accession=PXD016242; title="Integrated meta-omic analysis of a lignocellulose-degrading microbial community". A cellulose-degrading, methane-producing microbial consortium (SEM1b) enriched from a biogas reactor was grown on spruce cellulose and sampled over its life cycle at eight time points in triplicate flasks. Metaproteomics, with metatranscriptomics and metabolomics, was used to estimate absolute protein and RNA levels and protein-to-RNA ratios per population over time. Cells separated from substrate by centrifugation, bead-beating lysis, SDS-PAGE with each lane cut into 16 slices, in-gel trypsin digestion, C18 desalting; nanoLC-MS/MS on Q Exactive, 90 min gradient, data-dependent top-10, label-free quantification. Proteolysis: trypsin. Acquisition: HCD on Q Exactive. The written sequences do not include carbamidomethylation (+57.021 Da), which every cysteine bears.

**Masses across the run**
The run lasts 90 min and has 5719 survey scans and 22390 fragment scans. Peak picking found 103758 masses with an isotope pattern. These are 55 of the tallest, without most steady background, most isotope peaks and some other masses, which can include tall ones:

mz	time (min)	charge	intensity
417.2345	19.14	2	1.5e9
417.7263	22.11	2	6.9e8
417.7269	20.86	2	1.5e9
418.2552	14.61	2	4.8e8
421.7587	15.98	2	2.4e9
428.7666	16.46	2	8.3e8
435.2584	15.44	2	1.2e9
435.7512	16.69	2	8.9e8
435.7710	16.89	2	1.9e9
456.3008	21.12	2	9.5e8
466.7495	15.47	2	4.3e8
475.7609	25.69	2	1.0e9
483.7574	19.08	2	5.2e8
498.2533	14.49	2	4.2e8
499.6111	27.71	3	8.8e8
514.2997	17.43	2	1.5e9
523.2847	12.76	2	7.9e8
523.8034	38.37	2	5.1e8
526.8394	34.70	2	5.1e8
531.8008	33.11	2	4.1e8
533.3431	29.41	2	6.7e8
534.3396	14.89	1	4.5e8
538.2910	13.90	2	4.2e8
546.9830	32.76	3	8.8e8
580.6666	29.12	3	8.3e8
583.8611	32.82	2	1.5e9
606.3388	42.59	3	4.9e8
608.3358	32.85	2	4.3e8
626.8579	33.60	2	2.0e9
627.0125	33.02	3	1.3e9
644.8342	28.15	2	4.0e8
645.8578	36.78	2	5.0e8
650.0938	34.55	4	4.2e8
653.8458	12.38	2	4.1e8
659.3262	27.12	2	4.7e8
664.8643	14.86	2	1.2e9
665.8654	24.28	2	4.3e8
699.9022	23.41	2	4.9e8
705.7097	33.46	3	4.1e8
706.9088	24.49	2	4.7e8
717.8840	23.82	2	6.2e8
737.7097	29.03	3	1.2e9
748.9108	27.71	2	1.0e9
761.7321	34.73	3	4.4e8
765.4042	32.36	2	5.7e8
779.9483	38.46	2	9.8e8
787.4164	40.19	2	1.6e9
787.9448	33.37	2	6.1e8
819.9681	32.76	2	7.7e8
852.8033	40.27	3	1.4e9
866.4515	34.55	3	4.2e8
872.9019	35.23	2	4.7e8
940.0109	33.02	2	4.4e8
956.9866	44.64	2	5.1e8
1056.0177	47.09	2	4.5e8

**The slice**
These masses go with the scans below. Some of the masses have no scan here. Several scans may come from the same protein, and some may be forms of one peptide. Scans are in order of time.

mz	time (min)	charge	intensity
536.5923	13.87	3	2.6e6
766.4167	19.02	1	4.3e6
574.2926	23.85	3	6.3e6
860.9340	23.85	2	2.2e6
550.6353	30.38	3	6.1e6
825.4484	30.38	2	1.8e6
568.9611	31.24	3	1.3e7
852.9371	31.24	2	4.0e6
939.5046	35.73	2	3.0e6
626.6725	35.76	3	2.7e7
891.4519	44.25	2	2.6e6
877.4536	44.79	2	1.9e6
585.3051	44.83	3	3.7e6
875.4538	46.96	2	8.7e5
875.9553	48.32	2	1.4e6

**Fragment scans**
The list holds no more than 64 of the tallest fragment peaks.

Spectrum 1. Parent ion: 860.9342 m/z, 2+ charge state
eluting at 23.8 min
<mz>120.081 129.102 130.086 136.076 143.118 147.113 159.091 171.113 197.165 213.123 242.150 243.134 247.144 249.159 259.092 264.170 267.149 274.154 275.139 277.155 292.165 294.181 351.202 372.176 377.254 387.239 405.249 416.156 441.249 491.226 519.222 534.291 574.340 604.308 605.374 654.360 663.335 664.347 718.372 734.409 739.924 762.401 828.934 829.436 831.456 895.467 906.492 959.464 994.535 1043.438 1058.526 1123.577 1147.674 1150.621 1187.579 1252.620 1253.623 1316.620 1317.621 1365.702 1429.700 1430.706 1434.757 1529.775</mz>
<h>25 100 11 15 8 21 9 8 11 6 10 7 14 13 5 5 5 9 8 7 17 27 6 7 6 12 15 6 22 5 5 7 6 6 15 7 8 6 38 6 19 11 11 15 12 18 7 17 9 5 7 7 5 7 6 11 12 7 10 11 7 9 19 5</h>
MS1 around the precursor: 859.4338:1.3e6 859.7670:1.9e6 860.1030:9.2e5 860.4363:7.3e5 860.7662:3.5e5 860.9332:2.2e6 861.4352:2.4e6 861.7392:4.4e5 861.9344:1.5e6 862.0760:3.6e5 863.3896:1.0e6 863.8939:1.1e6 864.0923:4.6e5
Proposed peptides: {"KYIEEVGTM[Oxidation]NVFFK": "99%"}
Protein: Branched-chain-amino-acid aminotransferase (Cthe_0856, A3DDR1, Acetivibrio thermocellus)
Annotation: 120.081 (imm. F); 129.102 (y_1-H2O); 130.086 (y_1-NH3); 136.076 (imm. Y); 147.113 (y_1); 264.170 (a_2); 274.154 (b_2-H2O); 275.139 (b_2-NH3); 277.155 (y_2-NH3); 292.165 (b_2); 294.181 (y_2); 372.176 (internal-IEE); 377.254 (a_3); 387.239 (b_3-H2O); 405.249 (b_3); 441.249 (y_3); 534.291 (b_4); 654.360 (y_5); 663.335 (b_5); 734.409 (a_6); 762.401 (b_6); 828.934 (parent-CH4SO 2+); 829.436 (parent-CH4SO 2+ iso1); 895.467 (y_8-CH4SO); 959.464 (y_8); 994.535 (y_9-CH4SO); 1058.526 (y_9); 1123.577 (y_10-CH4SO); 1187.579 (y_10); 1252.620 (y_11-CH4SO); 1253.623 (y_11-CH4SO iso1); 1316.620 (y_11); 1317.621 (y_11 iso1); 1365.702 (y_12-CH4SO); 1429.700 (y_12); 1430.706 (y_12 iso1)

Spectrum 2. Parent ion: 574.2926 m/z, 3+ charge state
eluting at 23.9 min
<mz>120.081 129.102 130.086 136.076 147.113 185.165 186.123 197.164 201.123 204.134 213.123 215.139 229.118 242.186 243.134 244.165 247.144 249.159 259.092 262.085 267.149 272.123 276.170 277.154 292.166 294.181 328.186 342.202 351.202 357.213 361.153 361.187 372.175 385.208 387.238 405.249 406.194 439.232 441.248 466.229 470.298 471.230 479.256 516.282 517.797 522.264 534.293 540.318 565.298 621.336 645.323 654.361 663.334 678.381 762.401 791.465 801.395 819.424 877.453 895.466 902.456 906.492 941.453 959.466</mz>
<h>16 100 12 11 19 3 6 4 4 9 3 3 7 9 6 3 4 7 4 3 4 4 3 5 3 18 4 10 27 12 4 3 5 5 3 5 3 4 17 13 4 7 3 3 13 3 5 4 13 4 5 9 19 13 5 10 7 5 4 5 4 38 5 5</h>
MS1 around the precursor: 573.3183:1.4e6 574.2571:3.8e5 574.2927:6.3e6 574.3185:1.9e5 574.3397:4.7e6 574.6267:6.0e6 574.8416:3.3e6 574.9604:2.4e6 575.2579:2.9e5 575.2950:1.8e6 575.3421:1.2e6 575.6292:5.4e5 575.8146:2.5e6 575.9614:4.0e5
Same neutral mass as scan 1, in a different charge state and at about the same time. Shared peaks include scan 1's b_4, b_5, b_6, y_1, y_2, y_3, y_5 and y_8.
Proposed peptides: {"KYIEEVGTM[Oxidation]NVFFK": "99%"}
Protein: Branched-chain-amino-acid aminotransferase (Cthe_0856, A3DDR1, Acetivibrio thermocellus)
Annotation: 120.081 (imm. F); 129.102 (y_1-H2O); 130.086 (y_1-NH3); 136.076 (imm. Y); 147.113 (y_1); 276.170 (y_2-H2O); 277.154 (y_2-NH3); 292.166 (b_2); 294.181 (y_2); 361.153 (internal-M[Oxidation]NV); 361.187 (internal-NVF); 372.175 (internal-IEE); 387.238 (b_3-H2O); 405.249 (b_3); 406.194 (internal-YIE); 441.248 (y_3); 471.230 (y_8-H2O 2+); 516.282 (b_4-H2O); 534.293 (b_4); 540.318 (y_4); 645.323 (b_5-H2O); 654.361 (y_5); 663.334 (b_5); 762.401 (b_6); 801.395 (y_6); 819.424 (b_7); 895.466 (y_8-CH4SO); 941.453 (y_8-H2O); 959.466 (y_8)

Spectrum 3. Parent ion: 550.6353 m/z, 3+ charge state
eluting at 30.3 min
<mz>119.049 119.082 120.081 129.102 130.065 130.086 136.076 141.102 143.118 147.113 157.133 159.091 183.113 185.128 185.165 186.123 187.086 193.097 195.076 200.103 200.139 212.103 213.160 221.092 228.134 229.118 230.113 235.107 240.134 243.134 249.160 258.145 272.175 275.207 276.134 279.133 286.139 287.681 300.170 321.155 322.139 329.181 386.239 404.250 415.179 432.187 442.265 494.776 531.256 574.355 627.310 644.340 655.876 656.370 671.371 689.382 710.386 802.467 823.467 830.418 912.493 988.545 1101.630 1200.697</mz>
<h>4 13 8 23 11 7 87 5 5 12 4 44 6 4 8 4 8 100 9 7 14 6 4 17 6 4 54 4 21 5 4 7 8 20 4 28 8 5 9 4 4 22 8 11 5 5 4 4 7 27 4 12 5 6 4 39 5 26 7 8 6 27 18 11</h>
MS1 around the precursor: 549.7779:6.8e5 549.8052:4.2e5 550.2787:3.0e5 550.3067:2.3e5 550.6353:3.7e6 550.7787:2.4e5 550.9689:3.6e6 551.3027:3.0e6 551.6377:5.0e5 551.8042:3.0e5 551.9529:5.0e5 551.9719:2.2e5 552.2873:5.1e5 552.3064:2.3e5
Proposed peptides: no peptide assigned

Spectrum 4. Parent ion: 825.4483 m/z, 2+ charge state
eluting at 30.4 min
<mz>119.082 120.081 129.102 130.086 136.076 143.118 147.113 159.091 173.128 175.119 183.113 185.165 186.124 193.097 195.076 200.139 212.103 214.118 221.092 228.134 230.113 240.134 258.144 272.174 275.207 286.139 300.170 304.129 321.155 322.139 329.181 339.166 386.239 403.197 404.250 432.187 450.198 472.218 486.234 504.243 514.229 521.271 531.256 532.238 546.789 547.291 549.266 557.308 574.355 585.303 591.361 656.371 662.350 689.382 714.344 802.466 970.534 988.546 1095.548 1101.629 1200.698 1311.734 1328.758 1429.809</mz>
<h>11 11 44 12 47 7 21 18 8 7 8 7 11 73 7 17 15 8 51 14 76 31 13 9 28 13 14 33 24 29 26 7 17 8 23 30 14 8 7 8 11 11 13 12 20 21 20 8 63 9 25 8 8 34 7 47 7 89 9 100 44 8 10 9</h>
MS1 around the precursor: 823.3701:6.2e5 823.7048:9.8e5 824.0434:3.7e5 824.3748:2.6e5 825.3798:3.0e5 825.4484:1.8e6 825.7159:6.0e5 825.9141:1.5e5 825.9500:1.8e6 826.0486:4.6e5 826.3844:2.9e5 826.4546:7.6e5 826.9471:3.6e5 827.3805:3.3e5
Proposed peptides: unidentified

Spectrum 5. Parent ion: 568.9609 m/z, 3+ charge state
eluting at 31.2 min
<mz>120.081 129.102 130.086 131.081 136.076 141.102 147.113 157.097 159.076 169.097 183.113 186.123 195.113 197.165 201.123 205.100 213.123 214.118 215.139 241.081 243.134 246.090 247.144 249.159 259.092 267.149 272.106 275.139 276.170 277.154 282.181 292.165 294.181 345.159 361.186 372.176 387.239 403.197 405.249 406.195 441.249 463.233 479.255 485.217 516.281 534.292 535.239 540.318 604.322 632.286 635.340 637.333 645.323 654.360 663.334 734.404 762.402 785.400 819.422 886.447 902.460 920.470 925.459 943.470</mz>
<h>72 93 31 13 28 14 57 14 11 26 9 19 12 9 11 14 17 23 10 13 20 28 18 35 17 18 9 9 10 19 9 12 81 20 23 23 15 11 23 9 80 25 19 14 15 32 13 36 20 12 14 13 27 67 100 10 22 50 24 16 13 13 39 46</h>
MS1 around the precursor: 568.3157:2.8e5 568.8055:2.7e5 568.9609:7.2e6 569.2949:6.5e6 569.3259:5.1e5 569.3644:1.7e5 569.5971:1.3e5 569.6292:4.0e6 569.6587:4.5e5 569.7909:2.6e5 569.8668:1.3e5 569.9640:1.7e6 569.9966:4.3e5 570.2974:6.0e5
Compared with scan 1, the neutral mass is about 15.99 Da lighter. Shared peaks include that scan's b_3, b_4, b_5, b_6, y_1, y_2, y_3 and y_5. Shifted by that mass: that scan's y_8 to 943.470.
Proposed peptides: {"KYIEEVGTMNVFFK": "99%"}
Protein: Branched-chain-amino-acid aminotransferase (Cthe_0856, A3DDR1, Acetivibrio thermocellus)
Annotation: 120.081 (imm. F); 129.102 (y_1-H2O); 130.086 (y_1-NH3); 131.081 (internal-GT-CO); 136.076 (imm. Y); 147.113 (y_1); 157.097 (internal-VG); 159.076 (internal-GT); 186.123 (internal-NV-CO); 214.118 (internal-NV); 215.139 (internal-IE-CO); 241.081 (internal-EE-H2O); 243.134 (internal-IE); 246.090 (internal-MN); 247.144 (internal-VF); 259.092 (internal-EE); 275.139 (b_2-NH3); 276.170 (y_2-H2O); 277.154 (y_2-NH3); 292.165 (b_2); 294.181 (y_2); 345.159 (internal-MNV); 361.186 (internal-NVF); 372.176 (internal-IEE); 387.239 (b_3-H2O); 405.249 (b_3); 406.195 (internal-YIE); 441.249 (y_3); 463.233 (y_8-H2O 2+); 516.281 (b_4-H2O); 534.292 (b_4); 535.239 (internal-YIEE); 540.318 (y_4); 635.340 (a_5); 637.333 (y_5-NH3); 645.323 (b_5-H2O); 654.360 (y_5); 663.334 (b_5); 734.404 (a_6); 762.402 (b_6); 785.400 (y_6); 819.422 (b_7); 886.447 (y_7); 902.460 (b_8-H2O); 920.470 (b_8); 925.459 (y_8-H2O); 943.470 (y_8)

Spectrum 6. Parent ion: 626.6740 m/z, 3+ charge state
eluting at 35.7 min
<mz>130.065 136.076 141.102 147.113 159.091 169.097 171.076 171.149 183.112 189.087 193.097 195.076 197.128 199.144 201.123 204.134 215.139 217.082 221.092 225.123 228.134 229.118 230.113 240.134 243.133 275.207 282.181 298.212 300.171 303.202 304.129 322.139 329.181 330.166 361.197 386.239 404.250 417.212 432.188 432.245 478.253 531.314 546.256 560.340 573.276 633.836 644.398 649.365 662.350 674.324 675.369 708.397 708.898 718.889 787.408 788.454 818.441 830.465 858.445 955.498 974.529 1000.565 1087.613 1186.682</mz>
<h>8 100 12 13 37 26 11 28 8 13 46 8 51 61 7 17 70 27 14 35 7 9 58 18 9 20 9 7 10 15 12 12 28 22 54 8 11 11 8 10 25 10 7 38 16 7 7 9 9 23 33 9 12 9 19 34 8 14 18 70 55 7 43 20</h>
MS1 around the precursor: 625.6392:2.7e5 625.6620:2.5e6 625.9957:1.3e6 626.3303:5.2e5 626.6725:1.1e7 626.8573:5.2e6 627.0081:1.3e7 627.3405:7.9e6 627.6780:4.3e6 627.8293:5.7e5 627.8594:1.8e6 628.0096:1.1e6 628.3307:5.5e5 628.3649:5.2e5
Proposed peptides: {"ELGYTQVLWLDGVEKK": "99%"}
Protein: Branched-chain-amino-acid aminotransferase (Cthe_0856, A3DDR1, Acetivibrio thermocellus)
Annotation: 136.076 (imm. Y); 147.113 (y_1); 159.091 (imm. W); 193.097 (internal-GY-CO); 201.123 (internal-LD-CO); 215.139 (a_2); 221.092 (internal-GY); 225.123 (b_2-H2O); 228.134 (internal-QV); 229.118 (internal-LD); 230.113 (internal-TQ); 243.133 (b_2); 275.207 (y_2); 300.171 (internal-LW); 304.129 (internal-GYT-H2O); 322.139 (internal-GYT); 329.181 (y_6-H2O 2+); 386.239 (y_3-H2O); 404.250 (y_3); 546.256 (b_5-H2O); 560.340 (y_5); 649.365 (y_11-NH3 2+); 675.369 (y_6); 708.397 (y_12 2+); 708.898 (y_12 2+ iso1); 788.454 (y_7); 818.441 (y_14 2+); 974.529 (y_8); 1087.613 (y_9); 1186.682 (y_10)

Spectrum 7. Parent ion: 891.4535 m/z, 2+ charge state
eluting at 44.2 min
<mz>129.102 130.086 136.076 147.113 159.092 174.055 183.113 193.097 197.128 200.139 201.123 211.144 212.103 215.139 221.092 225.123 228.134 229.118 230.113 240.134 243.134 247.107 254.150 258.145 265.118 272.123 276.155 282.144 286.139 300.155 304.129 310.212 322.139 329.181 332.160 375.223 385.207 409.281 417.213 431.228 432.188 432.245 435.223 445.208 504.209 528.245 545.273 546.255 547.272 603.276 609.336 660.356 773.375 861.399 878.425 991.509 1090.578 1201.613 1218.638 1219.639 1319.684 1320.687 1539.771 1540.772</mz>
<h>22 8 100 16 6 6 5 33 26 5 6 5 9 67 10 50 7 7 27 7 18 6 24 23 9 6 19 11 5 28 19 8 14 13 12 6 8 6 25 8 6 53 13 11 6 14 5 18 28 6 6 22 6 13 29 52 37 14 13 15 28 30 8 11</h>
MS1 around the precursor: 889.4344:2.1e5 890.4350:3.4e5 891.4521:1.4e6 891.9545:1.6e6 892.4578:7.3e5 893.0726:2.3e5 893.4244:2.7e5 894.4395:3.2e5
Compared with scan 6, this peptide measures about 96.11 Da lighter. Shared peaks include that scan's b_2 and y_1. Shifted by that mass: scan 6's y_8 to 878.425 (y_7 here), y_9 to 991.509 (y_8 here), y_10 to 1090.578 (y_9 here).
Proposed peptides: {"ELGYTQVLW[Dioxidation]LDGVEK": "90%"}
Protein: Branched-chain-amino-acid aminotransferase (Cthe_0856, A3DDR1, Acetivibrio thermocellus)
Annotation: 129.102 (y_1-H2O); 130.086 (y_1-NH3); 136.076 (imm. Y); 147.113 (y_1); 159.092 (imm. W); 193.097 (internal-GY-CO); 200.139 (internal-QV-CO); 201.123 (internal-LD-CO); 212.103 (internal-TQ-H2O); 215.139 (a_2); 221.092 (internal-GY); 225.123 (b_2-H2O); 228.134 (internal-QV); 229.118 (internal-LD); 230.113 (internal-TQ); 243.134 (b_2); 247.107 (internal-YT-H2O); 258.145 (y_2-H2O); 265.118 (internal-YT); 272.123 (internal-DGV); 276.155 (y_2); 282.144 (b_3-H2O); 286.139 (internal-LDG); 300.155 (b_3); 304.129 (internal-GYT-H2O); 322.139 (internal-GYT); 329.181 (internal-TQV); 332.160 (internal-LW[Dioxidation]); 375.223 (y_3); 385.207 (internal-LDGV); 431.228 (internal-VLW[Dioxidation]); 432.245 (y_4); 435.223 (internal-LGYT); 445.208 (b_4-H2O); 504.209 (internal-W[Dioxidation]LDG); 546.255 (b_5-H2O); 547.272 (y_5); 660.356 (y_6); 773.375 (b_7-H2O); 861.399 (y_7-NH3); 878.425 (y_7); 991.509 (y_8); 1090.578 (y_9); 1201.613 (y_10-NH3); 1218.638 (y_10); 1219.639 (y_10 iso1); 1319.684 (y_11); 1320.687 (y_11 iso1); 1539.771 (y_13); 1540.772 (y_13 iso1)

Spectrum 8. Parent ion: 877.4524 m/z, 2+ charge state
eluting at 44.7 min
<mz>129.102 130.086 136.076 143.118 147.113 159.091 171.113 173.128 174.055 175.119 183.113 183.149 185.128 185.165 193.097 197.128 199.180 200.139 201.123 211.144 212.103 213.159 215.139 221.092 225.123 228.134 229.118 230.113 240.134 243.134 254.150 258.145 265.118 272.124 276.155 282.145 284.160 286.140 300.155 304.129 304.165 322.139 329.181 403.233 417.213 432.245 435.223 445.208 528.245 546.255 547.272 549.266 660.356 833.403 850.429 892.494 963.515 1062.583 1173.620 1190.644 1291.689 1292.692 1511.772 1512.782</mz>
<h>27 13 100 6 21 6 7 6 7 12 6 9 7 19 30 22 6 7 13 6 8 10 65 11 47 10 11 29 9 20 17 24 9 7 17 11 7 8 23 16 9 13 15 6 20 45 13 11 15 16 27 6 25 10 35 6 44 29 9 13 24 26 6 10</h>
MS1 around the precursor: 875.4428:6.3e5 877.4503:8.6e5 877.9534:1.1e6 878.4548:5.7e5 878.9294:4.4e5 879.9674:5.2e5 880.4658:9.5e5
Against scan 7, the neutral mass is about 28.00 Da lighter. Shared peaks include that scan's b_2, b_3, y_1, y_2, y_4, y_5 and y_6. Moved by the same mass: scan 7's y_7 to 850.429, y_8 to 963.515, y_9 to 1062.583, y_10 to 1190.644, y_11 to 1291.689.
Proposed peptides: {"ELGYTQVLW[Trp->Kynurenin]LDGVEK": "90%"}
Protein: Branched-chain-amino-acid aminotransferase (Cthe_0856, A3DDR1, Acetivibrio thermocellus)
Annotation: 129.102 (y_1-H2O); 130.086 (y_1-NH3); 136.076 (imm. Y); 143.118 (internal-LG-CO); 147.113 (y_1); 159.091 (imm. W); 171.113 (internal-LG); 185.165 (internal-VL-CO); 193.097 (internal-GY-CO); 200.139 (internal-QV-CO); 201.123 (internal-LD-CO); 212.103 (internal-TQ-H2O); 213.159 (internal-VL); 215.139 (a_2); 221.092 (internal-GY); 225.123 (b_2-H2O); 228.134 (internal-QV); 229.118 (internal-LD); 230.113 (internal-TQ); 243.134 (b_2); 258.145 (y_2-H2O); 265.118 (internal-YT); 272.124 (internal-DGV); 276.155 (y_2); 282.145 (b_3-H2O); 286.140 (internal-LDG); 300.155 (b_3); 304.129 (internal-GYT-H2O); 304.165 (internal-LW[Trp->Kynurenin]); 322.139 (internal-GYT); 329.181 (internal-TQV); 403.233 (internal-VLW[Trp->Kynurenin]); 432.245 (y_4); 435.223 (internal-LGYT); 445.208 (b_4-H2O); 546.255 (b_5-H2O); 547.272 (y_5); 660.356 (y_6); 833.403 (y_7-NH3); 850.429 (y_7); 963.515 (y_8); 1062.583 (y_9); 1173.620 (y_10-NH3); 1190.644 (y_10); 1291.689 (y_11); 1292.692 (y_11 iso1); 1511.772 (y_13); 1512.782 (y_13 iso1)

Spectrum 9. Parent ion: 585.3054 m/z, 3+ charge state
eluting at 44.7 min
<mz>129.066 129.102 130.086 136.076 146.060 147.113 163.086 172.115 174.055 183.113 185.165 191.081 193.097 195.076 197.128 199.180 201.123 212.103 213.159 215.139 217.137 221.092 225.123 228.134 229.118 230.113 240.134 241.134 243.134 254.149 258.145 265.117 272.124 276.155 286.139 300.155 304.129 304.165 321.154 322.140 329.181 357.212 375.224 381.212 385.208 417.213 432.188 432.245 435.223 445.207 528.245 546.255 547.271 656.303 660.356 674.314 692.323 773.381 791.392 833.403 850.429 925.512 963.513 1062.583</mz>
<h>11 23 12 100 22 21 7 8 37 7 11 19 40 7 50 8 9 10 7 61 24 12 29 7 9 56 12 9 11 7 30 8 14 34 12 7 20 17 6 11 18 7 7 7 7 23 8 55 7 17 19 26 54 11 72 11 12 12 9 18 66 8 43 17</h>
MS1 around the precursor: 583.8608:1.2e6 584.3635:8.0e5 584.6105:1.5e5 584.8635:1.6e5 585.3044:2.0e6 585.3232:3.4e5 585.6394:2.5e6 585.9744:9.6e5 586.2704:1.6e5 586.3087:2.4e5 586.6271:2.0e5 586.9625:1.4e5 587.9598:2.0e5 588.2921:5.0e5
Same neutral mass as scan 8, in a different charge state and at about the same time. The peaks in common include that scan's y_1, y_2, y_4, y_5, y_6, y_7, y_8 and y_9.
Proposed peptides: {"ELGYTQVLW[Trp->Kynurenin]LDGVEK": "90%"}
Protein: Branched-chain-amino-acid aminotransferase (Cthe_0856, A3DDR1, Acetivibrio thermocellus)
Annotation: 129.102 (y_1-H2O); 130.086 (y_1-NH3); 136.076 (imm. Y); 147.113 (y_1); 185.165 (internal-VL-CO); 193.097 (internal-GY-CO); 201.123 (internal-LD-CO); 212.103 (internal-TQ-H2O); 213.159 (internal-VL); 215.139 (a_2); 221.092 (internal-GY); 225.123 (b_2-H2O); 228.134 (internal-QV); 229.118 (internal-LD); 230.113 (internal-TQ); 243.134 (b_2); 258.145 (y_2-H2O); 265.117 (internal-YT); 272.124 (internal-DGV); 276.155 (y_2); 286.139 (internal-LDG); 300.155 (b_3); 304.129 (internal-GYT-H2O); 304.165 (internal-LW[Trp->Kynurenin]); 322.140 (internal-GYT); 329.181 (internal-TQV); 357.212 (y_3-H2O); 375.224 (y_3); 385.208 (internal-LDGV); 432.245 (y_4); 435.223 (internal-LGYT); 445.207 (b_4-H2O); 546.255 (b_5-H2O); 547.271 (y_5); 660.356 (y_6); 674.314 (b_6-H2O); 692.323 (b_6); 773.381 (b_7-H2O); 791.392 (b_7); 833.403 (y_7-NH3); 850.429 (y_7); 963.513 (y_8); 1062.583 (y_9)

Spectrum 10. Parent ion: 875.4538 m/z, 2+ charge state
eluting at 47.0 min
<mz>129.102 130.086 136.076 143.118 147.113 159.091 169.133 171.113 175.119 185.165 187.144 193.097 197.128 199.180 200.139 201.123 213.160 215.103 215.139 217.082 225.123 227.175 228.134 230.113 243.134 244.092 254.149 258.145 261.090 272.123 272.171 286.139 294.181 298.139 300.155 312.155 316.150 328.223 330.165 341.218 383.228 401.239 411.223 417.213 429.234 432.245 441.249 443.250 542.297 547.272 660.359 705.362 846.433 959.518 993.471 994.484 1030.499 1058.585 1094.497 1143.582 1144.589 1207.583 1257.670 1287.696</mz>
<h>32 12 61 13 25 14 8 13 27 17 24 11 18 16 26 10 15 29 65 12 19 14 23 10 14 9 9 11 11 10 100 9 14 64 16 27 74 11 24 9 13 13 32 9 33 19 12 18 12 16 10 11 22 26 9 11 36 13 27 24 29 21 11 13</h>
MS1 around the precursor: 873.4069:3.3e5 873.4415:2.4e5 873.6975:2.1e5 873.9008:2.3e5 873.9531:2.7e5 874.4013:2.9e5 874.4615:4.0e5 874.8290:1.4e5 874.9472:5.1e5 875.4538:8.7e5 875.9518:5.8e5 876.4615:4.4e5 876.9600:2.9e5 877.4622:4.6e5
Against scan 8, this peptide measures about 4.00 Da lighter. The peaks in common include scan 8's b_2, b_3, y_1, y_4, y_5 and y_6. Shifted by that mass: scan 8's y_7 to 846.433, y_8 to 959.518, y_9 to 1058.585, y_11 to 1287.696.
Proposed peptides: {"ELGYTQVLWLDGVEK": "99%"}
Protein: Branched-chain-amino-acid aminotransferase (Cthe_0856, A3DDR1, Acetivibrio thermocellus)
Annotation: 129.102 (y_1-H2O); 130.086 (y_1-NH3); 136.076 (imm. Y); 147.113 (y_1); 159.091 (imm. W); 215.139 (a_2); 225.123 (b_2-H2O); 243.134 (b_2); 258.145 (y_2-H2O); 272.123 (internal-DGV); 286.139 (internal-LDG); 300.155 (b_3); 341.218 (internal-QVL); 432.245 (y_4); 547.272 (y_5); 660.359 (y_6); 846.433 (y_7); 959.518 (y_8); 1058.585 (y_9); 1287.696 (y_11)

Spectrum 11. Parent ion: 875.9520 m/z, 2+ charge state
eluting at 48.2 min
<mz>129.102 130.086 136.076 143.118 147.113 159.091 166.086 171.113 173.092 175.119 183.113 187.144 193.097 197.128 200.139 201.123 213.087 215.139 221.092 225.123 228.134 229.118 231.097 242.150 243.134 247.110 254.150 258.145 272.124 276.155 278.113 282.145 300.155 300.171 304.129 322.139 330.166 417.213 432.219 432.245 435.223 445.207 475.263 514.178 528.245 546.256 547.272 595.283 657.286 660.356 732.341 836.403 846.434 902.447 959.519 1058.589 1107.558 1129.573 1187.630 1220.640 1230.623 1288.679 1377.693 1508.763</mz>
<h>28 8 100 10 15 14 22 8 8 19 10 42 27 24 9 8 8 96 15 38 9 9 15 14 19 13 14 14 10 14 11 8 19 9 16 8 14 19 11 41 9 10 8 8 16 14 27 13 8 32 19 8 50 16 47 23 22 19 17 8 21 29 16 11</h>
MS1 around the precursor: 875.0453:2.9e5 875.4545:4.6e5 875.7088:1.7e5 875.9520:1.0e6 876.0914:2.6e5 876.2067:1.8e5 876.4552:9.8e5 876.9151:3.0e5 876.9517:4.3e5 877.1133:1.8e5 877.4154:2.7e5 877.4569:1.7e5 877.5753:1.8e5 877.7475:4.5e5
Relative to scan 10, this peptide measures about 1.00 Da heavier. Recurring here: scan 10's b_3, y_1, y_4, y_5, y_6, y_7, y_8 and y_9. Moved by the same mass: that scan's y_11 to 1288.679.
Proposed peptides: {"ELGYTQ[Deamidated]VLWLDGVEK": "99%"}
Protein: Branched-chain-amino-acid aminotransferase (Cthe_0856, A3DDR1, Acetivibrio thermocellus)
Annotation: 129.102 (y_1-H2O); 130.086 (y_1-NH3); 136.076 (imm. Y); 143.118 (internal-LG-CO); 147.113 (y_1); 159.091 (imm. W); 171.113 (internal-LG); 193.097 (internal-GY-CO); 201.123 (internal-Q[Deamidated]V-CO); 213.087 (internal-TQ[Deamidated]-H2O); 215.139 (a_2); 221.092 (internal-GY); 225.123 (b_2-H2O); 229.118 (internal-Q[Deamidated]V); 231.097 (internal-TQ[Deamidated]); 243.134 (b_2); 258.145 (y_2-H2O); 272.124 (internal-DGV); 276.155 (y_2); 282.145 (b_3-H2O); 300.155 (b_3); 300.171 (internal-LW); 304.129 (internal-GYT-H2O); 322.139 (internal-GYT); 330.166 (internal-TQ[Deamidated]V); 432.245 (y_4); 435.223 (internal-LGYT); 445.207 (b_4-H2O); 546.256 (b_5-H2O); 547.272 (y_5); 660.356 (y_6); 846.434 (y_7); 959.519 (y_8); 1058.589 (y_9); 1187.630 (y_10); 1288.679 (y_11); 1508.763 (y_13)

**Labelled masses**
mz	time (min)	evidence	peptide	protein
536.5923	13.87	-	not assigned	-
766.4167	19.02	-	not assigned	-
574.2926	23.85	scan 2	KYIEEVGTM[Oxidation]NVFFK	Branched-chain-amino-acid aminotransferase (A3DDR1)
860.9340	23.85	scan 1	KYIEEVGTM[Oxidation]NVFFK	Branched-chain-amino-acid aminotransferase (A3DDR1)
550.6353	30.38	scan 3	not assigned	-
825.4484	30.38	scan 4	not assigned	-
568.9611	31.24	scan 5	KYIEEVGTMNVFFK	Branched-chain-amino-acid aminotransferase (A3DDR1)
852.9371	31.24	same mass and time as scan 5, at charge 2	KYIEEVGTMNVFFK	Branched-chain-amino-acid aminotransferase (A3DDR1)
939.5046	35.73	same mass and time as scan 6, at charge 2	ELGYTQVLWLDGVEKK	Branched-chain-amino-acid aminotransferase (A3DDR1)
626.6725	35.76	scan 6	ELGYTQVLWLDGVEKK	Branched-chain-amino-acid aminotransferase (A3DDR1)
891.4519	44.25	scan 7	ELGYTQVLW[Dioxidation]LDGVEK	Branched-chain-amino-acid aminotransferase (A3DDR1)
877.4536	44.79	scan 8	ELGYTQVLW[Trp->Kynurenin]LDGVEK	Branched-chain-amino-acid aminotransferase (A3DDR1)
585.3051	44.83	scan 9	ELGYTQVLW[Trp->Kynurenin]LDGVEK	Branched-chain-amino-acid aminotransferase (A3DDR1)
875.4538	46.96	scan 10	ELGYTQVLWLDGVEK	Branched-chain-amino-acid aminotransferase (A3DDR1)
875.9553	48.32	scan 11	ELGYTQ[Deamidated]VLWLDGVEK	Branched-chain-amino-acid aminotransferase (A3DDR1)

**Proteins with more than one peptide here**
- Scans 1, 2, 5, 6, 7, 8, 9, 10 and 11: 3 peptides of Branched-chain-amino-acid aminotransferase (Cthe_0856, A3DDR1, Acetivibrio thermocellus). These scans cover residues 213-241 of its 356 residues.